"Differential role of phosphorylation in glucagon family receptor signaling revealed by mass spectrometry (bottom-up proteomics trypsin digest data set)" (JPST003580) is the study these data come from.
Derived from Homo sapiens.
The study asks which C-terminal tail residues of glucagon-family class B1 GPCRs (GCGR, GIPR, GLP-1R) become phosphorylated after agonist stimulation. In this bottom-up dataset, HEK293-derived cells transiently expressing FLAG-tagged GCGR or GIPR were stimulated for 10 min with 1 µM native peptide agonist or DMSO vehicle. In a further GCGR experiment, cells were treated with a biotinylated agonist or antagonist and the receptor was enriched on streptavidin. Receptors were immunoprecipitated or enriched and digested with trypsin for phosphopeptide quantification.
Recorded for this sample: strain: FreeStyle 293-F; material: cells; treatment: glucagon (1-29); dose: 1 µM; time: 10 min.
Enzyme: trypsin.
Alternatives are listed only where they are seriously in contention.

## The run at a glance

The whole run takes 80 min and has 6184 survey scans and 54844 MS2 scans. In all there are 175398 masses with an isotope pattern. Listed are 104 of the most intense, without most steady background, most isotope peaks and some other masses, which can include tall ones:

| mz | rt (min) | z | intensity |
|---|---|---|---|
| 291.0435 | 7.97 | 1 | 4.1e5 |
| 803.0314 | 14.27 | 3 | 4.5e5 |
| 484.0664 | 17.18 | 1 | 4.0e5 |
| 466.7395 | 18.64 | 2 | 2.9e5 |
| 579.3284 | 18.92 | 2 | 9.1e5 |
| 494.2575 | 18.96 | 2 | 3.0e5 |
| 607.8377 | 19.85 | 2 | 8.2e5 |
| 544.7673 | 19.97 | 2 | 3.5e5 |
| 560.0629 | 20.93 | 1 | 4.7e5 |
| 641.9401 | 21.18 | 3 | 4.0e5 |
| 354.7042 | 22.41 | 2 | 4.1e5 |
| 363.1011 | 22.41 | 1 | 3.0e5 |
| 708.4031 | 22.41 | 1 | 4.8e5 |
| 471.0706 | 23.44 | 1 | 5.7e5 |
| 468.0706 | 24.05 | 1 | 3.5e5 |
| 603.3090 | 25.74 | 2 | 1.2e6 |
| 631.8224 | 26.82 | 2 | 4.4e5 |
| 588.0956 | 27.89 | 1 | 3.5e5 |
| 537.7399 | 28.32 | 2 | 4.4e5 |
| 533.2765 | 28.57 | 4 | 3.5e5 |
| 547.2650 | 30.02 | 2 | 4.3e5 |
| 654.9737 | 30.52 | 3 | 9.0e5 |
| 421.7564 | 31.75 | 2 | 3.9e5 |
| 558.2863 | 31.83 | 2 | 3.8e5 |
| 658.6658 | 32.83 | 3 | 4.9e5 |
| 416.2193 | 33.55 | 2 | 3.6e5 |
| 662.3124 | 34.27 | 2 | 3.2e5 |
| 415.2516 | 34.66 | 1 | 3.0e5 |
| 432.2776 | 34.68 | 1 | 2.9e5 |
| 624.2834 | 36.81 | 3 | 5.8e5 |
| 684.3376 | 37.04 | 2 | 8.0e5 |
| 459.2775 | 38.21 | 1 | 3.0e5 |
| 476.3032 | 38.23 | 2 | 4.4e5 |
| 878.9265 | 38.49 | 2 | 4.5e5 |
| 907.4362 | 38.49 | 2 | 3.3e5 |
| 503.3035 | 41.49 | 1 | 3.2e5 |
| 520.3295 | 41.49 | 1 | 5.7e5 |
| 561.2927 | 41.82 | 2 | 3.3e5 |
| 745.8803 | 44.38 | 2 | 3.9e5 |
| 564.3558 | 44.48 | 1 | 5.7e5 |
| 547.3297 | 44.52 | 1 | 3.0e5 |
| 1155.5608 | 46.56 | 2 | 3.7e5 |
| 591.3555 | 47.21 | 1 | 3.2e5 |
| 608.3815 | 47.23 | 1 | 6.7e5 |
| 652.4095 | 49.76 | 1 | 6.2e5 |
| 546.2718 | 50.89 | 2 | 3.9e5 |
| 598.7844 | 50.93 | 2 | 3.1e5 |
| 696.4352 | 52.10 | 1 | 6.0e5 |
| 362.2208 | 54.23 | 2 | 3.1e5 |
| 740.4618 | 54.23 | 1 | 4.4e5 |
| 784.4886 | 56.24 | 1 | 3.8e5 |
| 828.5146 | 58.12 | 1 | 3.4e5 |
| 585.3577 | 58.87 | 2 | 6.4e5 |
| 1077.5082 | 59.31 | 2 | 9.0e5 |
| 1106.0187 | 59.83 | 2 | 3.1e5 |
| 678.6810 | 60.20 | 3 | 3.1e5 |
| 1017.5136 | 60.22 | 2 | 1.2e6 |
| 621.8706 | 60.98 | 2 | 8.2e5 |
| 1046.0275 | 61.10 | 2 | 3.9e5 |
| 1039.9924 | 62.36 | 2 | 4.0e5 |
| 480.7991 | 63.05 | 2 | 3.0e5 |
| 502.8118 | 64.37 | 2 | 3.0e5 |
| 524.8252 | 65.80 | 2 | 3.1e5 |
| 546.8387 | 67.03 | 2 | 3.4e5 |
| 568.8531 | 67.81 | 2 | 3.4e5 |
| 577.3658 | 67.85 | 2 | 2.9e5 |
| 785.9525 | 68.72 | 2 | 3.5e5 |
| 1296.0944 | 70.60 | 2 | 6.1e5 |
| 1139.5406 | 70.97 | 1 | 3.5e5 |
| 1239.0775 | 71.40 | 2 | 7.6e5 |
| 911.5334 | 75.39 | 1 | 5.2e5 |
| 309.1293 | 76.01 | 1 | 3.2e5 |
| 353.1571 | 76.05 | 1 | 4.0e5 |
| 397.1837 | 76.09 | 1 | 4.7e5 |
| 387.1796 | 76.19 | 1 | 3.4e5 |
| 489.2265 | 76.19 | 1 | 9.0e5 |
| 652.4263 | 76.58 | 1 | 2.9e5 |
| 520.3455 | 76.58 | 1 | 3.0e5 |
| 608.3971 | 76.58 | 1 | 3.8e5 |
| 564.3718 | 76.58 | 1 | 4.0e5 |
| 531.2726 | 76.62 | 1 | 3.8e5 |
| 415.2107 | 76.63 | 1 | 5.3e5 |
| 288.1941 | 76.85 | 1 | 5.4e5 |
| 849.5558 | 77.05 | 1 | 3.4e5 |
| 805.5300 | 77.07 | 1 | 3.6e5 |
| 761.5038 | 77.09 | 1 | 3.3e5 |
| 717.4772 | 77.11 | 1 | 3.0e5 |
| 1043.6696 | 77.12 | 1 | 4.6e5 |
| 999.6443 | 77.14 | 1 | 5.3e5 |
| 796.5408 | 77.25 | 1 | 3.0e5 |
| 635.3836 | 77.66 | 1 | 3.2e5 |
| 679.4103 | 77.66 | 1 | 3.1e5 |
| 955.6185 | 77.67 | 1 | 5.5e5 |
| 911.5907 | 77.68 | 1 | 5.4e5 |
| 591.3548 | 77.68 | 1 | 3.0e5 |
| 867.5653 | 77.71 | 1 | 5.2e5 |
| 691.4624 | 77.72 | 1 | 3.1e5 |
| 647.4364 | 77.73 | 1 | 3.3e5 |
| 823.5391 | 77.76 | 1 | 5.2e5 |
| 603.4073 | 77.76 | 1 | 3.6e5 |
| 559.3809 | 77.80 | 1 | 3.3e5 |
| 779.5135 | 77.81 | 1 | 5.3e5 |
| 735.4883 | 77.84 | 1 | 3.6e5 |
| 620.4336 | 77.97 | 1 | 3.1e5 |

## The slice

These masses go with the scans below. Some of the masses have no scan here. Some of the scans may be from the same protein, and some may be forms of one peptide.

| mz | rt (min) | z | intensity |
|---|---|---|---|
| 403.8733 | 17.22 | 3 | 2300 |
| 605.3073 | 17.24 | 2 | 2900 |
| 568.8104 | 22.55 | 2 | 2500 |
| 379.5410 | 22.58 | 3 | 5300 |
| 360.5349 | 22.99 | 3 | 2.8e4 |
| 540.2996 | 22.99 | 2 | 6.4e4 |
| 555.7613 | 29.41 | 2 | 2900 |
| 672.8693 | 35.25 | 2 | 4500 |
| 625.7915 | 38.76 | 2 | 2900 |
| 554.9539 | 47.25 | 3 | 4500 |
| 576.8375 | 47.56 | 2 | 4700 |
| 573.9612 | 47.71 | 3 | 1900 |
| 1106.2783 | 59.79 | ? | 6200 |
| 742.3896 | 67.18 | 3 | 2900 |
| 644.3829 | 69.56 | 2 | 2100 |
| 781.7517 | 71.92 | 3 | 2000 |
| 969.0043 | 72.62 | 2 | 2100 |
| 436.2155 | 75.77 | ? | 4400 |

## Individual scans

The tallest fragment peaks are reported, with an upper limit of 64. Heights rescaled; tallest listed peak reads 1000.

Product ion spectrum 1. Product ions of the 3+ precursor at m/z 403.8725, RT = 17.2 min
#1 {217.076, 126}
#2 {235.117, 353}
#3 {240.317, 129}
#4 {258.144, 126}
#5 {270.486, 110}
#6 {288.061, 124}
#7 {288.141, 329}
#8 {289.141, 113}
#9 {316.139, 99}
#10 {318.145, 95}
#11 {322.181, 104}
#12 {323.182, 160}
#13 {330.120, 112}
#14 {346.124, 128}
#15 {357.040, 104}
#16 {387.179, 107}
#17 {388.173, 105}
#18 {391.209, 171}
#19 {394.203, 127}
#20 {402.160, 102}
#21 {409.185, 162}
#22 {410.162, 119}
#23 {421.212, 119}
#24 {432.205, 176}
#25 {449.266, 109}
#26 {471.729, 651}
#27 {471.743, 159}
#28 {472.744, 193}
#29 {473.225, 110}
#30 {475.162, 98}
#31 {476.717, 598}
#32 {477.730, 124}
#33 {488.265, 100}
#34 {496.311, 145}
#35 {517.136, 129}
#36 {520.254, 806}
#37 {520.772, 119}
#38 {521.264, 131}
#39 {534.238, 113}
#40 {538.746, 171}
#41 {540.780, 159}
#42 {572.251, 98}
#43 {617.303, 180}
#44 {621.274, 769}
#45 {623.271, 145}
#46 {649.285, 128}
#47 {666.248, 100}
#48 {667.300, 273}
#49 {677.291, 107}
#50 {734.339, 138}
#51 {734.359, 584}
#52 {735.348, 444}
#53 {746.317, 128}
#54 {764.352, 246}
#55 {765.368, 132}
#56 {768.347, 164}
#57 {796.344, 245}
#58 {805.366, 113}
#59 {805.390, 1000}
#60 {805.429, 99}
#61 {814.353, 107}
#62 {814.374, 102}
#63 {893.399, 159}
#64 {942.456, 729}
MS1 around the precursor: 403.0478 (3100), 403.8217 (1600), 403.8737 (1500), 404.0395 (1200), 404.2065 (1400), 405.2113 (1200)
Candidates:
- VAPHALSEEEK, high, 99%
From: Importin-11 (IPO11, Q9UI26)
Peak identities: 258.144: y2-H2O, 346.124: SEE internal, 388.173: y3-NH3, 394.203: b8-H2O²⁺, 471.729: y8²⁺, 520.254: y9²⁺, 534.238: y4, 621.274: y5, 734.359: y6, 805.390: y7, 805.429: b8, 942.456: y8

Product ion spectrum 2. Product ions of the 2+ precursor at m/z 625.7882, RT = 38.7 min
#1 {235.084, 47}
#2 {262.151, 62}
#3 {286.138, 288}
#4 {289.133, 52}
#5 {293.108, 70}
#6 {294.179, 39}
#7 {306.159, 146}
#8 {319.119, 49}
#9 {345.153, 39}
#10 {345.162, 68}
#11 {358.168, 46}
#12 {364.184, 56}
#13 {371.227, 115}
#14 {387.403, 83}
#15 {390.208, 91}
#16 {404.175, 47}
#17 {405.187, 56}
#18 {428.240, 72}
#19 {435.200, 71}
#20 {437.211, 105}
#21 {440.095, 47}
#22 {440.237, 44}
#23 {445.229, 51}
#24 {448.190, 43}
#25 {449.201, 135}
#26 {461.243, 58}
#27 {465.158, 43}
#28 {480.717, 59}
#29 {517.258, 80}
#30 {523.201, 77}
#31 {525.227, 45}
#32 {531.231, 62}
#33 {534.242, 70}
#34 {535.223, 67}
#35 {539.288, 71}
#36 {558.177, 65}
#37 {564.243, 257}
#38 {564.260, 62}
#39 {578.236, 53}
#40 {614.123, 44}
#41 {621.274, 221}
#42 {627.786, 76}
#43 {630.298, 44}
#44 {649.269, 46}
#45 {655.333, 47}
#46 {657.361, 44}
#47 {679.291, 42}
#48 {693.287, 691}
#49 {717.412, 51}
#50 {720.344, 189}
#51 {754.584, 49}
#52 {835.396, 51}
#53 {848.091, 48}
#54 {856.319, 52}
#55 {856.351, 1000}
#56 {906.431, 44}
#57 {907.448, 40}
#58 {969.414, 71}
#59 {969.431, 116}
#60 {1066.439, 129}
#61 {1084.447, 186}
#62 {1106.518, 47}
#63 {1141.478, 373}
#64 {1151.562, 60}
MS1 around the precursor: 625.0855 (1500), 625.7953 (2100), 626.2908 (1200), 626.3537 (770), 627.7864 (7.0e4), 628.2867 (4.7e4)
Candidates:
- ALC[+57.0215]WVC[+57.0215]AQSR, high, 99%
From: E3 ubiquitin-protein ligase TRIM21 (TRIM21, P19474)
Peak identities: 262.151: y2, 345.162: b3, 390.208: y3, 461.243: y4, 525.227: y8-NH3²⁺, 531.231: b4, 621.274: y5, 630.298: b5, 720.344: y6, 906.431: y7, 1066.439: y8

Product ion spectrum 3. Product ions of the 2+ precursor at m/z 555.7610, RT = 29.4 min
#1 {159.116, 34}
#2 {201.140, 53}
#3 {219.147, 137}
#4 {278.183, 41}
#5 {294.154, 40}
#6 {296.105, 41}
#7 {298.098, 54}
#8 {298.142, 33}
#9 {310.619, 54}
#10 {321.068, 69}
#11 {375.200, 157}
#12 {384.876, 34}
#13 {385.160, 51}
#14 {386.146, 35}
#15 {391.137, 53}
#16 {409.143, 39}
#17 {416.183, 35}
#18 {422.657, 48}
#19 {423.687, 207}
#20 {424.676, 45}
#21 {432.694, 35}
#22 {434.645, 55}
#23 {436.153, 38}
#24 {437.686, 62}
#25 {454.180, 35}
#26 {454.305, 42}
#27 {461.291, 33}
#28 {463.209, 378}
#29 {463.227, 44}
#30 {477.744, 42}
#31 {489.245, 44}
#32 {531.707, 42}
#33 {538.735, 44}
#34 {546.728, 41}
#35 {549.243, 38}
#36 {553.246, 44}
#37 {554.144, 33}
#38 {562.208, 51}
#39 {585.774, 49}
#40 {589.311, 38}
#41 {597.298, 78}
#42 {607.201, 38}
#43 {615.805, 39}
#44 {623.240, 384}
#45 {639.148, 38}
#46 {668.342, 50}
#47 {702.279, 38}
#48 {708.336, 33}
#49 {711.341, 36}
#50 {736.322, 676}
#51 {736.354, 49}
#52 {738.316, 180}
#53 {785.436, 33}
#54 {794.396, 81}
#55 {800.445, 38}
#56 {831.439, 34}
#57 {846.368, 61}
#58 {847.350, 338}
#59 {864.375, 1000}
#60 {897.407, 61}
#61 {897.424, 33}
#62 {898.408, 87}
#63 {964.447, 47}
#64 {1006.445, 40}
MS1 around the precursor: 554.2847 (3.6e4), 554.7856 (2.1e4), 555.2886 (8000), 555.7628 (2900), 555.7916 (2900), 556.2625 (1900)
Candidates:
- FVQLC[+57.0215]C[+57.0215]QR, high, 98%
From: Methylcrotonoyl-CoA carboxylase beta chain, mitochondrial (MCCC2, Q9HCC0)
Peak identities: 219.147: a2, 321.068: C[+57.0215]C[+57.0215] internal, 375.200: b3, 432.694: y6²⁺, 463.209: y3, 562.208: QLC[+57.0215]C[+57.0215] internal, 623.240: y4, 736.322: y5, 847.350: y6-NH3, 864.375: y6

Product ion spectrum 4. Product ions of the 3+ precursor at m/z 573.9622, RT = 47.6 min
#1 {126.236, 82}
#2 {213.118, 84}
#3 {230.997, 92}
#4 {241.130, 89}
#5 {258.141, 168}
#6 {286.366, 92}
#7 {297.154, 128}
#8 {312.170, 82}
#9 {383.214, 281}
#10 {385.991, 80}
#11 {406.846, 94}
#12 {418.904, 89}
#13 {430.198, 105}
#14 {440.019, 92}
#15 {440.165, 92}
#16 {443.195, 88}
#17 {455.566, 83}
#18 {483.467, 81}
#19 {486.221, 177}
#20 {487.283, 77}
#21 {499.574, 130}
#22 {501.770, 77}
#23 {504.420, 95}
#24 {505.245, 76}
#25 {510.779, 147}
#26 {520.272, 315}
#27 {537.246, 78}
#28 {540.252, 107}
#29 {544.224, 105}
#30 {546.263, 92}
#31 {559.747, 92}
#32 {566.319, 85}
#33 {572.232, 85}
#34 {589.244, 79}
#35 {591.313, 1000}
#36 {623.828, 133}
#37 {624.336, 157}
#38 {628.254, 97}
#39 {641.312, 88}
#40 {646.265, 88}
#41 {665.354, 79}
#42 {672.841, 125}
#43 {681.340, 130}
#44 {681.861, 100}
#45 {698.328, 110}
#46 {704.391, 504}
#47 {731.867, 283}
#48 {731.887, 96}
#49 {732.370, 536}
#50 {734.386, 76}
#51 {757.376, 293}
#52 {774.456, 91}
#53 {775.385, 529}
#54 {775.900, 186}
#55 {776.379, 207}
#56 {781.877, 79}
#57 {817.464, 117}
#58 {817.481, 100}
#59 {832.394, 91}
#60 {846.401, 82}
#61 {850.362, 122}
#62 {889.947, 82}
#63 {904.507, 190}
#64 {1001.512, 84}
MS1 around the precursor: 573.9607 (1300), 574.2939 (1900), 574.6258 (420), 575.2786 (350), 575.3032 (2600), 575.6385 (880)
Candidates:
- [+57.0215]-LSTDDLNSLIAHAHR, fairly high, 85%
From: MICOS complex subunit MIC60 (IMMT, Q16891)
Peak identities: 258.141: b2, 383.214: y3, 520.272: y4, 566.319: y10²⁺, 589.244: b5, 591.313: y5, 623.828: y11²⁺, 672.841: y12-NH3²⁺, 681.340: y12²⁺, 704.391: y6, 731.867: y13²⁺, 775.385: y14²⁺, 817.481: y7, 904.507: y8, 1001.512: y9-NH3

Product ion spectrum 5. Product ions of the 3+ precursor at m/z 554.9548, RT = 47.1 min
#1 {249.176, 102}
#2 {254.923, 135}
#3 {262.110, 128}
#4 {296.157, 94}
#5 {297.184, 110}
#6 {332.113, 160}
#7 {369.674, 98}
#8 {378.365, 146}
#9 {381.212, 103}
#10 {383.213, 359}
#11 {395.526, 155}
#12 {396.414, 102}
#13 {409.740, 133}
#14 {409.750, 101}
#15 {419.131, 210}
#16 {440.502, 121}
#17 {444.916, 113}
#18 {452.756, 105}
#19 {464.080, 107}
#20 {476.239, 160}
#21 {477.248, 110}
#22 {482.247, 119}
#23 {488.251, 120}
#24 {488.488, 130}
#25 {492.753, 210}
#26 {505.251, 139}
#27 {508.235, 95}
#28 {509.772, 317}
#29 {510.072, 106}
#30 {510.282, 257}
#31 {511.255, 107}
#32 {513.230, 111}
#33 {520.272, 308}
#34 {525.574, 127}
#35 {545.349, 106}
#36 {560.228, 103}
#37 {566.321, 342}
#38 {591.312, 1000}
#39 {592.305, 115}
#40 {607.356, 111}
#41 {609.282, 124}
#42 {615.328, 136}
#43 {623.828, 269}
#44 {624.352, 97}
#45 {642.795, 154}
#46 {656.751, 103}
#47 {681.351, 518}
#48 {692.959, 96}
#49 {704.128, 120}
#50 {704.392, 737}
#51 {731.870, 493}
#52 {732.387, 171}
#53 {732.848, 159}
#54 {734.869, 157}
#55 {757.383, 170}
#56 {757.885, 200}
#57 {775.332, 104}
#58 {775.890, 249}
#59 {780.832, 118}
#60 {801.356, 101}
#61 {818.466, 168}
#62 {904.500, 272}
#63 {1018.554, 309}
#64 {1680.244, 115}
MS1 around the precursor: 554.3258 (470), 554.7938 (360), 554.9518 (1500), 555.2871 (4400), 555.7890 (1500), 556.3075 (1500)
Against scan 4, the neutral mass is about 57.02 Da lighter. Shared peaks include that scan's y4, y5, y6, y8, y10²⁺, y11²⁺, y12²⁺ and y13²⁺.
Candidates:
- LSTDDLNSLIAHAHR, high, 99%
From: MICOS complex subunit MIC60 (IMMT, Q16891)
Peak identities: 296.157: y5²⁺, 383.213: y3, 452.756: y8²⁺, 488.251: y13³⁺, 509.772: y9²⁺, 520.272: y4, 566.321: y10²⁺, 591.312: y5, 615.328: y11-NH3²⁺, 623.828: y11²⁺, 681.351: y12²⁺, 704.392: y6, 731.870: y13²⁺, 904.500: y8, 1018.554: y9

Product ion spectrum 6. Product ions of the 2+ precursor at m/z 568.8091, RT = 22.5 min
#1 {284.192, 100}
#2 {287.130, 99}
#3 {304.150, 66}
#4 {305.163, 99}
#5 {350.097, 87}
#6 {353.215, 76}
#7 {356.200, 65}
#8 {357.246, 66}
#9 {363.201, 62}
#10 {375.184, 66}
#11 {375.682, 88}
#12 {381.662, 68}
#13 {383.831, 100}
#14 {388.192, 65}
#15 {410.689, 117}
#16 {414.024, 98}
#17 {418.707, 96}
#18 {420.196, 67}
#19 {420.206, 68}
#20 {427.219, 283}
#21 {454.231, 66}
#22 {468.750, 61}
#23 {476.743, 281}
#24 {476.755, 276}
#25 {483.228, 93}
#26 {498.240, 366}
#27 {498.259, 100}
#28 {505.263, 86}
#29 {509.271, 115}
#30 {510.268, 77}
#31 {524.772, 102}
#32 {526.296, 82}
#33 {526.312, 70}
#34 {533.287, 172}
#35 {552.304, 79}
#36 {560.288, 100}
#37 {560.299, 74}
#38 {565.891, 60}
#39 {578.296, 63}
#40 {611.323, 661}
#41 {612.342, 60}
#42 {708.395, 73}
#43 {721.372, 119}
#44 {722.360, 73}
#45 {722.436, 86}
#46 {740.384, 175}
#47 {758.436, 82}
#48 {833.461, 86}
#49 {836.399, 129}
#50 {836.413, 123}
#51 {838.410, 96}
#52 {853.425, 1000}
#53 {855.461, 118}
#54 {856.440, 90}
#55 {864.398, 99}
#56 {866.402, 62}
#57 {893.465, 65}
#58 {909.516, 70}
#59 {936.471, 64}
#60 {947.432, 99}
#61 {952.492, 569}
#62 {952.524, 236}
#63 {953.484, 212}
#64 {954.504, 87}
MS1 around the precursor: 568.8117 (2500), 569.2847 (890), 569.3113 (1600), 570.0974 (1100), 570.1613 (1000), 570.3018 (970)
Candidates:
- ALVNQLH[+57.0215]ER, fairly high, 85%
From: Methylcrotonoyl-CoA carboxylase beta chain, mitochondrial (MCCC2, Q9HCC0)
Peak identities: 284.192: b3, 287.130: y2-NH3, 418.707: y6-NH3²⁺, 427.219: y6²⁺, 476.755: y7²⁺, 498.240: y3, 509.271: b5-NH3, 524.772: y8-NH3²⁺, 526.296: b5, 533.287: y8²⁺, 560.299: prec-NH3²⁺, 611.323: y4, 721.372: y5-H2O, 722.360: y5-NH3, 833.461: b7, 836.399: y6-NH3, 853.425: y6, 952.492: y7

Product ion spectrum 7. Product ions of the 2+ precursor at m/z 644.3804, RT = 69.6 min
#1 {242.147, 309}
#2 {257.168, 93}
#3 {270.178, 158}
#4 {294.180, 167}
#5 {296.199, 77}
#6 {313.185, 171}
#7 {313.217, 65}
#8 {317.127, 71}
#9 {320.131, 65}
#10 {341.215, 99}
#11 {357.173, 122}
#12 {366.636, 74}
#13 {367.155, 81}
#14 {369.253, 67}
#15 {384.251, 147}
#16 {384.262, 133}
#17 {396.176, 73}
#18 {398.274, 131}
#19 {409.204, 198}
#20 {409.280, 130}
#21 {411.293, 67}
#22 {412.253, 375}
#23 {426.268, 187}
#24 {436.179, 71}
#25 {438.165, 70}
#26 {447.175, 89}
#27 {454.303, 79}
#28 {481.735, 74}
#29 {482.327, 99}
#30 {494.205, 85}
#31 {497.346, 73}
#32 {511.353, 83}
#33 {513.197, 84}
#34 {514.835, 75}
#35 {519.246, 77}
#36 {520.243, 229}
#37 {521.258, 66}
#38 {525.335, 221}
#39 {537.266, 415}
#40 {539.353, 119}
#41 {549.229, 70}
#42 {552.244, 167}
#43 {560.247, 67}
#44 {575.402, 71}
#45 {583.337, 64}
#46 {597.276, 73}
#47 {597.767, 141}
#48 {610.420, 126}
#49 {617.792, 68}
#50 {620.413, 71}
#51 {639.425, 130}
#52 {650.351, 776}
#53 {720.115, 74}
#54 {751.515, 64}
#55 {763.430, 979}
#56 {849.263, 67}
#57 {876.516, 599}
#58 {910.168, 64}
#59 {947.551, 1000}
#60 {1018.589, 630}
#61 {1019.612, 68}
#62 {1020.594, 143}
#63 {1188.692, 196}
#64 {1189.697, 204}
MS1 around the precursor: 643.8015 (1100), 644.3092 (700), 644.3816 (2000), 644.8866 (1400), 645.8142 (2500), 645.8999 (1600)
Candidates:
- VGLAALIIQDFK, high, 99%
From: Probable arginine--tRNA ligase, mitochondrial (RARS2, Q5T160)
Peak identities: 242.147: IQ internal, 270.178: b3, 294.180: y2, 313.185: GLAA internal, 341.215: b4, 357.173: IQD internal, 409.204: y3, 411.293: ALII internal, 412.253: b5, 497.346: a6, 519.246: y4-H2O, 520.243: y4-NH3, 525.335: b6, 537.266: y4, 620.413: b7-H2O, 650.351: y5, 751.515: b8, 763.430: y6, 876.516: y7, 947.551: y8, 1018.589: y9, 1188.692: y11, 1189.697: y11 13C

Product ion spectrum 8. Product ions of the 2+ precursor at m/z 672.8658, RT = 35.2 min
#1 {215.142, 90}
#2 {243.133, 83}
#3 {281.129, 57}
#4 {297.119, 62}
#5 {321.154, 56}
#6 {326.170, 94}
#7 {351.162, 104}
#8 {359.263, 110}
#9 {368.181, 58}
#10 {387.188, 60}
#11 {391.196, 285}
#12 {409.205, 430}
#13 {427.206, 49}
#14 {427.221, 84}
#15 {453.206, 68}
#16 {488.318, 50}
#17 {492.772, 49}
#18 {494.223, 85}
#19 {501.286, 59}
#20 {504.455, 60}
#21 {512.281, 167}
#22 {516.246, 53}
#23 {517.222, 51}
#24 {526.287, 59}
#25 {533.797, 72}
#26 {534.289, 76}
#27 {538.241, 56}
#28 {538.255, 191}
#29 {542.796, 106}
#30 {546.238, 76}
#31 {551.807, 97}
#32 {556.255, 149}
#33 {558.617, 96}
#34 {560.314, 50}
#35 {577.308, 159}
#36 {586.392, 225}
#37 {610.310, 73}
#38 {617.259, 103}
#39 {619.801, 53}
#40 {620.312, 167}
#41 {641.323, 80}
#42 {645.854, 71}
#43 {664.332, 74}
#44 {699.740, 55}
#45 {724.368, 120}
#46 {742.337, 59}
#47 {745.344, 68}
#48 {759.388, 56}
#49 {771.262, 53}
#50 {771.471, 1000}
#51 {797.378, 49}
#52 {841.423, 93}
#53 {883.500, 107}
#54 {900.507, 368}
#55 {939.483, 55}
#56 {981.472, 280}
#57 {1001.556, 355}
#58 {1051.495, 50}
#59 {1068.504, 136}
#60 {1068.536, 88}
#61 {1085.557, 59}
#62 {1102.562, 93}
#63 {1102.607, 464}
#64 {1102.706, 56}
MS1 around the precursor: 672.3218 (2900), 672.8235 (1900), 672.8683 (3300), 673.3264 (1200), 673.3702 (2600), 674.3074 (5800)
Candidates:
- EITTEGQVQVLK, high, 99%
From: Importin-11 (IPO11, Q9UI26)
Peak identities: 215.142: a2, 243.133: b2, 326.170: b3-H2O, 359.263: y3, 427.221: b4-H2O, 492.772: y9-NH3²⁺, 501.286: y9²⁺, 542.796: y10-H2O²⁺, 551.807: y10²⁺, 556.255: b5-H2O, 586.392: y5, 771.471: y7, 900.507: y8, 1001.556: y9, 1085.557: b10, 1102.607: y10

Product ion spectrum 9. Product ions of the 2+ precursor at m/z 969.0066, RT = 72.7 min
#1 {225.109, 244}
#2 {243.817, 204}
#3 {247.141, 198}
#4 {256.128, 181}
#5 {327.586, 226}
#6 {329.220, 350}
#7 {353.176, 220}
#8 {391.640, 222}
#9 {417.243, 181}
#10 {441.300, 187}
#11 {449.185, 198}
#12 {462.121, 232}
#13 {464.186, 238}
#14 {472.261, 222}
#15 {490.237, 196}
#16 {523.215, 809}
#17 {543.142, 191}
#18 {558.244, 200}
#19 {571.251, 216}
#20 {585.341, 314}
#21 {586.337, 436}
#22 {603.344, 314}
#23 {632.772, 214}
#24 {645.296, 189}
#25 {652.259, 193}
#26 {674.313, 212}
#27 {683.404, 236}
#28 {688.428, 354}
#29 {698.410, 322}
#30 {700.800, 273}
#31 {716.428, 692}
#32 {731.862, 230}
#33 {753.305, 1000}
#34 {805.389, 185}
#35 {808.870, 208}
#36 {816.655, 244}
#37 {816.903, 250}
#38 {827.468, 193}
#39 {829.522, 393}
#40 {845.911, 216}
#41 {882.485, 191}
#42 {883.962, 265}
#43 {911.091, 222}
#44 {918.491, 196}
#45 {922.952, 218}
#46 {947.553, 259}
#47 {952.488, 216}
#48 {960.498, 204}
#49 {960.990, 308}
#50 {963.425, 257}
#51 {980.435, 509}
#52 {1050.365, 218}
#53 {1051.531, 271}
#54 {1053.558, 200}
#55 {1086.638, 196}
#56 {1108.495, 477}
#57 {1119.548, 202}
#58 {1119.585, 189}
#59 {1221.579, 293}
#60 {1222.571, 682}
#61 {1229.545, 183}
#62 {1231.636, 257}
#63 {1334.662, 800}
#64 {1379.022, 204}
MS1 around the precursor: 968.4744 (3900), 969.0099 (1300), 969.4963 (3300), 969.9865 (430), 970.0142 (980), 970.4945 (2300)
Candidates:
- TLLFQLLQQVTEC[+57.0215]DTK, high, 99%
From: Importin-11 (IPO11, Q9UI26)
Peak identities: 523.215: y4, 585.341: b5-H2O, 603.344: b5, 652.259: y5, 698.410: b6-H2O, 716.428: b6, 731.862: y12²⁺, 753.305: y6, 805.389: y13²⁺, 829.522: b7, 918.491: y15²⁺, 960.498: prec-NH3²⁺, 963.425: y8-NH3, 980.435: y8, 1108.495: y9, 1221.579: y10, 1334.662: y11

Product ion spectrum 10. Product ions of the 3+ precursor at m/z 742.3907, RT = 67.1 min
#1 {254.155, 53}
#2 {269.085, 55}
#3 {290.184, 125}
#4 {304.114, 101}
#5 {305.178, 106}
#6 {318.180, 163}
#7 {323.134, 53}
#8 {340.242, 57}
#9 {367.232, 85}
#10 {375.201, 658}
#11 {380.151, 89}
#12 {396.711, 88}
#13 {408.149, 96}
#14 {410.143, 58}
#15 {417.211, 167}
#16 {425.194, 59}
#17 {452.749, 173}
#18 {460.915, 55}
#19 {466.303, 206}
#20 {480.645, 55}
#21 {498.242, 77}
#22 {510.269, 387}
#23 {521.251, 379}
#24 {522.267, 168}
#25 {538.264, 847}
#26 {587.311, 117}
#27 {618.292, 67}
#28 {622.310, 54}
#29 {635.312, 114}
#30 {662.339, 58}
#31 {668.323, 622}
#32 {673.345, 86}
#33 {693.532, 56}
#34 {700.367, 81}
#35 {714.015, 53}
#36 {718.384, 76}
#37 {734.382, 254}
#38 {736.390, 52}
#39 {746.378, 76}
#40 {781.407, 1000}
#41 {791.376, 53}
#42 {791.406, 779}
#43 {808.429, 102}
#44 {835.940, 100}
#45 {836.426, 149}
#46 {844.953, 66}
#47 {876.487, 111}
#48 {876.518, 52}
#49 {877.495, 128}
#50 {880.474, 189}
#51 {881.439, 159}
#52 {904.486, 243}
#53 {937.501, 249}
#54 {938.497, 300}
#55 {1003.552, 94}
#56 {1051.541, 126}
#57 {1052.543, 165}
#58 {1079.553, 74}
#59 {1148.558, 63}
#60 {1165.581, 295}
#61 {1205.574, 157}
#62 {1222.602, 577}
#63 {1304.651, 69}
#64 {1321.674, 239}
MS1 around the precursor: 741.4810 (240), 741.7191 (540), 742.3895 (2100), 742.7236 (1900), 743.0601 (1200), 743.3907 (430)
Candidates:
- [+57.0215]-IFGYPVGIVGNNGVLFSESAK, medium, 75%
From: Methylcrotonoyl-CoA carboxylase beta chain, mitochondrial (MCCC2, Q9HCC0), if the peptide is right
Peak identities: 290.184: a2, 304.114: SES internal, 305.178: y3, 318.180: b2, 367.232: PVGI internal, 375.201: b3, 417.211: GYPV internal, 466.303: PVGIV internal, 510.269: a4, 521.251: y5, 538.264: b4, 635.312: b5, 668.323: y6, 734.382: b6, 736.390: prec-H2O³⁺, 781.407: y7, 791.406: b7, 835.940: y17-NH3²⁺, 880.474: y8, 904.486: b8, 937.501: y9, 1003.552: b9, 1051.541: y10, 1052.543: y10 13C, 1148.558: y11-NH3, 1165.581: y11, 1205.574: y12-NH3, 1222.602: y12, 1304.651: y13-NH3, 1321.674: y13

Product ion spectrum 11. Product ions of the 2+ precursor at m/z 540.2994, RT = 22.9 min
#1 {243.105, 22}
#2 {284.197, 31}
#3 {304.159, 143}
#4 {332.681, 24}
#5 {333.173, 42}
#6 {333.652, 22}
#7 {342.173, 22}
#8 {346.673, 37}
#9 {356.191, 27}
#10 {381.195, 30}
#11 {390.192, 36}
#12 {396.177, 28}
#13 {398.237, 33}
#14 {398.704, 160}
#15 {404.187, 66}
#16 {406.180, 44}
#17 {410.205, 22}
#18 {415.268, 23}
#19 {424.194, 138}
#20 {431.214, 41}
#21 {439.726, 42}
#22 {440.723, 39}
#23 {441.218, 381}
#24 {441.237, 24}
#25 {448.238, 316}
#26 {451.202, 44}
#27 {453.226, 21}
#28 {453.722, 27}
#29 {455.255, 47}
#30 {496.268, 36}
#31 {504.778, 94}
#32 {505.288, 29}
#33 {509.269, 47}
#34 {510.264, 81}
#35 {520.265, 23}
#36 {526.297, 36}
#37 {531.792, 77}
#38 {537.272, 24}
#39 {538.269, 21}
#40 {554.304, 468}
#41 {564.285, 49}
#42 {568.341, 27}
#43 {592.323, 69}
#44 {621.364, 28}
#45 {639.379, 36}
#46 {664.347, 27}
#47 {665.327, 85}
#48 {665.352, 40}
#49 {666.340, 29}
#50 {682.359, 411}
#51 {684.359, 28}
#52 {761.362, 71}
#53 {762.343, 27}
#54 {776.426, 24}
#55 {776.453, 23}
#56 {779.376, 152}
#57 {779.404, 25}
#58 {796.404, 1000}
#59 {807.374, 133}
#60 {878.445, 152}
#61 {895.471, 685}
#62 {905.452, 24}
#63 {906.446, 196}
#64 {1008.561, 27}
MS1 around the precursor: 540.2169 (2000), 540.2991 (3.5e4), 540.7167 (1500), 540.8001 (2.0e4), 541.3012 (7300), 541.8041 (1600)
Compared with scan 6, this peptide measures about 57.02 Da lighter. Shared peaks include scan 6's b3 and b5. Moved by the same mass, divided by the ion's charge: that scan's y3 to 441.218, y4 to 554.304, y6 to 796.404, y6²⁺ to 398.704, y7 to 895.471.
Candidates:
- ALVNQLHER, high, 99%
From: Methylcrotonoyl-CoA carboxylase beta chain, mitochondrial (MCCC2, Q9HCC0)
Peak identities: 243.105: NQ internal, 284.197: b3, 304.159: y2, 332.681: y5-H2O²⁺, 333.173: y5-NH3²⁺, 342.173: VNQ internal, 356.191: NQL internal, 390.192: y6-NH3²⁺, 398.237: b4, 398.704: y6²⁺, 424.194: y3-NH3, 439.726: y7-NH3²⁺, 441.218: y3, 448.238: y7²⁺, 455.255: LVNQ internal, 496.268: y8-NH3²⁺, 504.778: y8²⁺, 509.269: b5-NH3, 526.297: b5, 531.792: prec-NH3²⁺, 537.272: y4-NH3, 554.304: y4, 621.364: b6-H2O, 639.379: b6, 664.347: y5-H2O, 665.327: y5-NH3, 682.359: y5, 779.376: y6-NH3, 796.404: y6, 878.445: y7-NH3, 895.471: y7, 1008.561: y8

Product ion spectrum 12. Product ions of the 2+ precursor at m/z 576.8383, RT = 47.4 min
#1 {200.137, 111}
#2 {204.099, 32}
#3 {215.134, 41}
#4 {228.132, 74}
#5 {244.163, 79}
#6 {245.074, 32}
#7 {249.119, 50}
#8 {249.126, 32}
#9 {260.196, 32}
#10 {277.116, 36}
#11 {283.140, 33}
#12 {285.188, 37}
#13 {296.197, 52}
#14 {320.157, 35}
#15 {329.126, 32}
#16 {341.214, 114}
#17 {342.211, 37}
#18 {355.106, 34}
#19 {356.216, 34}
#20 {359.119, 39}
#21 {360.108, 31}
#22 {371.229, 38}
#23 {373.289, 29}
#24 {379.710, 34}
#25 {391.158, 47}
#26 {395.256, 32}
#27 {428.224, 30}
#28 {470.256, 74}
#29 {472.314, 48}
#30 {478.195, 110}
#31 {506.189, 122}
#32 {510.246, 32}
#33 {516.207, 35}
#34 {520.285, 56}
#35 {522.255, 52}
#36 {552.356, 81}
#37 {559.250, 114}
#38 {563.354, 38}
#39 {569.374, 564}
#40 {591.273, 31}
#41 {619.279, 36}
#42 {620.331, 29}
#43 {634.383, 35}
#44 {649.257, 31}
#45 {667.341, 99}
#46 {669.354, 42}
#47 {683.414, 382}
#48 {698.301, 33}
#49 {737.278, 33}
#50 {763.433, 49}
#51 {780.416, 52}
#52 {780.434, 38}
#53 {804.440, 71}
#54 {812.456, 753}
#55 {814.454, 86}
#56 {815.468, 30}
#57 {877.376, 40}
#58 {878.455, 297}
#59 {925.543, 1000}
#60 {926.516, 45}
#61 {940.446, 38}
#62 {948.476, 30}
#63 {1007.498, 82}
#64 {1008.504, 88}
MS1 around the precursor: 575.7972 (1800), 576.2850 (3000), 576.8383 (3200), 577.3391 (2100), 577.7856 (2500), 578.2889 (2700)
Candidates:
- [+57.0215]-GLIENPALLR, very low, 35%
From: NADH dehydrogenase [ubiquinone] 1 beta subcomplex subunit 4 (NDUFB4, O95168), if the peptide is right
Peak identities: 200.137: a2, 228.132: b2, 283.140: NPA internal, 285.188: y5²⁺, 341.214: b3, 342.211: y6²⁺, 356.216: LIE internal, 470.256: b4, 472.314: y4, 552.356: y5-NH3, 569.374: y5, 683.414: y6, 812.456: y7, 925.543: y8

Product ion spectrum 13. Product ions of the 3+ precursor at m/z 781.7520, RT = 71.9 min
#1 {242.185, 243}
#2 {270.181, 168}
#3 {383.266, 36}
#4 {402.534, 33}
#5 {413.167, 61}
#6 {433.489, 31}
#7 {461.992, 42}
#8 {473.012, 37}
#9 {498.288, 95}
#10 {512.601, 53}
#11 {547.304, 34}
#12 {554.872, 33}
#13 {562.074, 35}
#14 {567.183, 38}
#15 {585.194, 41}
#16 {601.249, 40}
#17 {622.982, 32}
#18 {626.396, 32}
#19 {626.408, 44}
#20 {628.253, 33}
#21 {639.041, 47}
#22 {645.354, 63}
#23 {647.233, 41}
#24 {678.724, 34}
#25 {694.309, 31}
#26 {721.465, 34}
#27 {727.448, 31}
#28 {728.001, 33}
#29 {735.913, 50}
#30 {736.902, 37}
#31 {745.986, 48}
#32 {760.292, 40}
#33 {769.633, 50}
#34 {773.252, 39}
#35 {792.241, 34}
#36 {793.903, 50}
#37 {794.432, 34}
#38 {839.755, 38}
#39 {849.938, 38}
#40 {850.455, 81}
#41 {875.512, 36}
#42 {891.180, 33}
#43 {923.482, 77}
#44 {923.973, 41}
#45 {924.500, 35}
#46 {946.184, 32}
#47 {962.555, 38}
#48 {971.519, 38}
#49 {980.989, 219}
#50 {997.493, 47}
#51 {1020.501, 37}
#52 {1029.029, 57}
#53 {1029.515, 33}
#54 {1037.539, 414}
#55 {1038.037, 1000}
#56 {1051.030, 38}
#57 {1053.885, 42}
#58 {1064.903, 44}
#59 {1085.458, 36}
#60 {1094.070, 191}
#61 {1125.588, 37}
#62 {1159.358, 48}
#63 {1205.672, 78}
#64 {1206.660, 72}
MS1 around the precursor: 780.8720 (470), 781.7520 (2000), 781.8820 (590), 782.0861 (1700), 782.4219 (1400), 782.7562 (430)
Candidates:
- [+57.0215]-VLLDFLDQHPFSFTPLIQR, low, 40%
From: Importin-11 (IPO11, Q9UI26), if the peptide is right
Peak identities: 242.185: a2, 270.181: b2, 383.266: b3, 498.288: b4, 626.396: y5, 645.354: b5, 727.448: y6, 849.938: y14²⁺, 923.482: y15²⁺, 980.989: y16²⁺, 1029.029: y17-NH3²⁺, 1037.539: y17²⁺, 1038.037: y17²⁺ 13C, 1094.070: y18²⁺, 1205.672: y10

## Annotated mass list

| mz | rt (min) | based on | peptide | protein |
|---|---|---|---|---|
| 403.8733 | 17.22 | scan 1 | VAPHALSEEEK | IPO11 |
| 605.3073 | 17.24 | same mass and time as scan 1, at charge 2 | VAPHALSEEEK | IPO11 |
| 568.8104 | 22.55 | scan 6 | ALVNQLH[+57.0215]ER | MCCC2 |
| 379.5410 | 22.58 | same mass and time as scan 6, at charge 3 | ALVNQLH[+57.0215]ER | MCCC2 |
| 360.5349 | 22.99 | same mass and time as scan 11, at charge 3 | ALVNQLHER | MCCC2 |
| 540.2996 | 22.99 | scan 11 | ALVNQLHER | MCCC2 |
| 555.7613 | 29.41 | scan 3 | FVQLC[+57.0215]C[+57.0215]QR | MCCC2 |
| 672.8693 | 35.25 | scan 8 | EITTEGQVQVLK | IPO11 |
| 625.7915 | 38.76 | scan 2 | ALC[+57.0215]WVC[+57.0215]AQSR | TRIM21 |
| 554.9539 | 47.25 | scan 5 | LSTDDLNSLIAHAHR | IMMT |
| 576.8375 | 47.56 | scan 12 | [+57.0215]-GLIENPALLR (only a guess) | NDUFB4, if the peptide is right |
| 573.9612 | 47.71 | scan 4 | [+57.0215]-LSTDDLNSLIAHAHR | IMMT |
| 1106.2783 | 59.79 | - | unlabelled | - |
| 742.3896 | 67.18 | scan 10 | [+57.0215]-IFGYPVGIVGNNGVLFSESAK (uncertain) | MCCC2, if the peptide is right |
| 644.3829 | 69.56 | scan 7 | VGLAALIIQDFK | RARS2 |
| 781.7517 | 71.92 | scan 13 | [+57.0215]-VLLDFLDQHPFSFTPLIQR (only a guess) | IPO11, if the peptide is right |
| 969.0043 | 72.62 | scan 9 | TLLFQLLQQVTEC[+57.0215]DTK | IPO11 |
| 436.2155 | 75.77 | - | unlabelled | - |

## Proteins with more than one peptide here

- Scans 1, 8 and 9: 3 peptides of Importin-11 (IPO11, Q9UI26). These scans cover residues 77-87, 562-577 and 739-750 of its 975 residues. Scan 13 may belong here too.
- Scans 3, 6 and 11: 2 peptides of Methylcrotonoyl-CoA carboxylase beta chain, mitochondrial (MCCC2, Q9HCC0). These scans cover residues 51-59 and 387-394 of its 563 residues. Scan 10 may belong here too.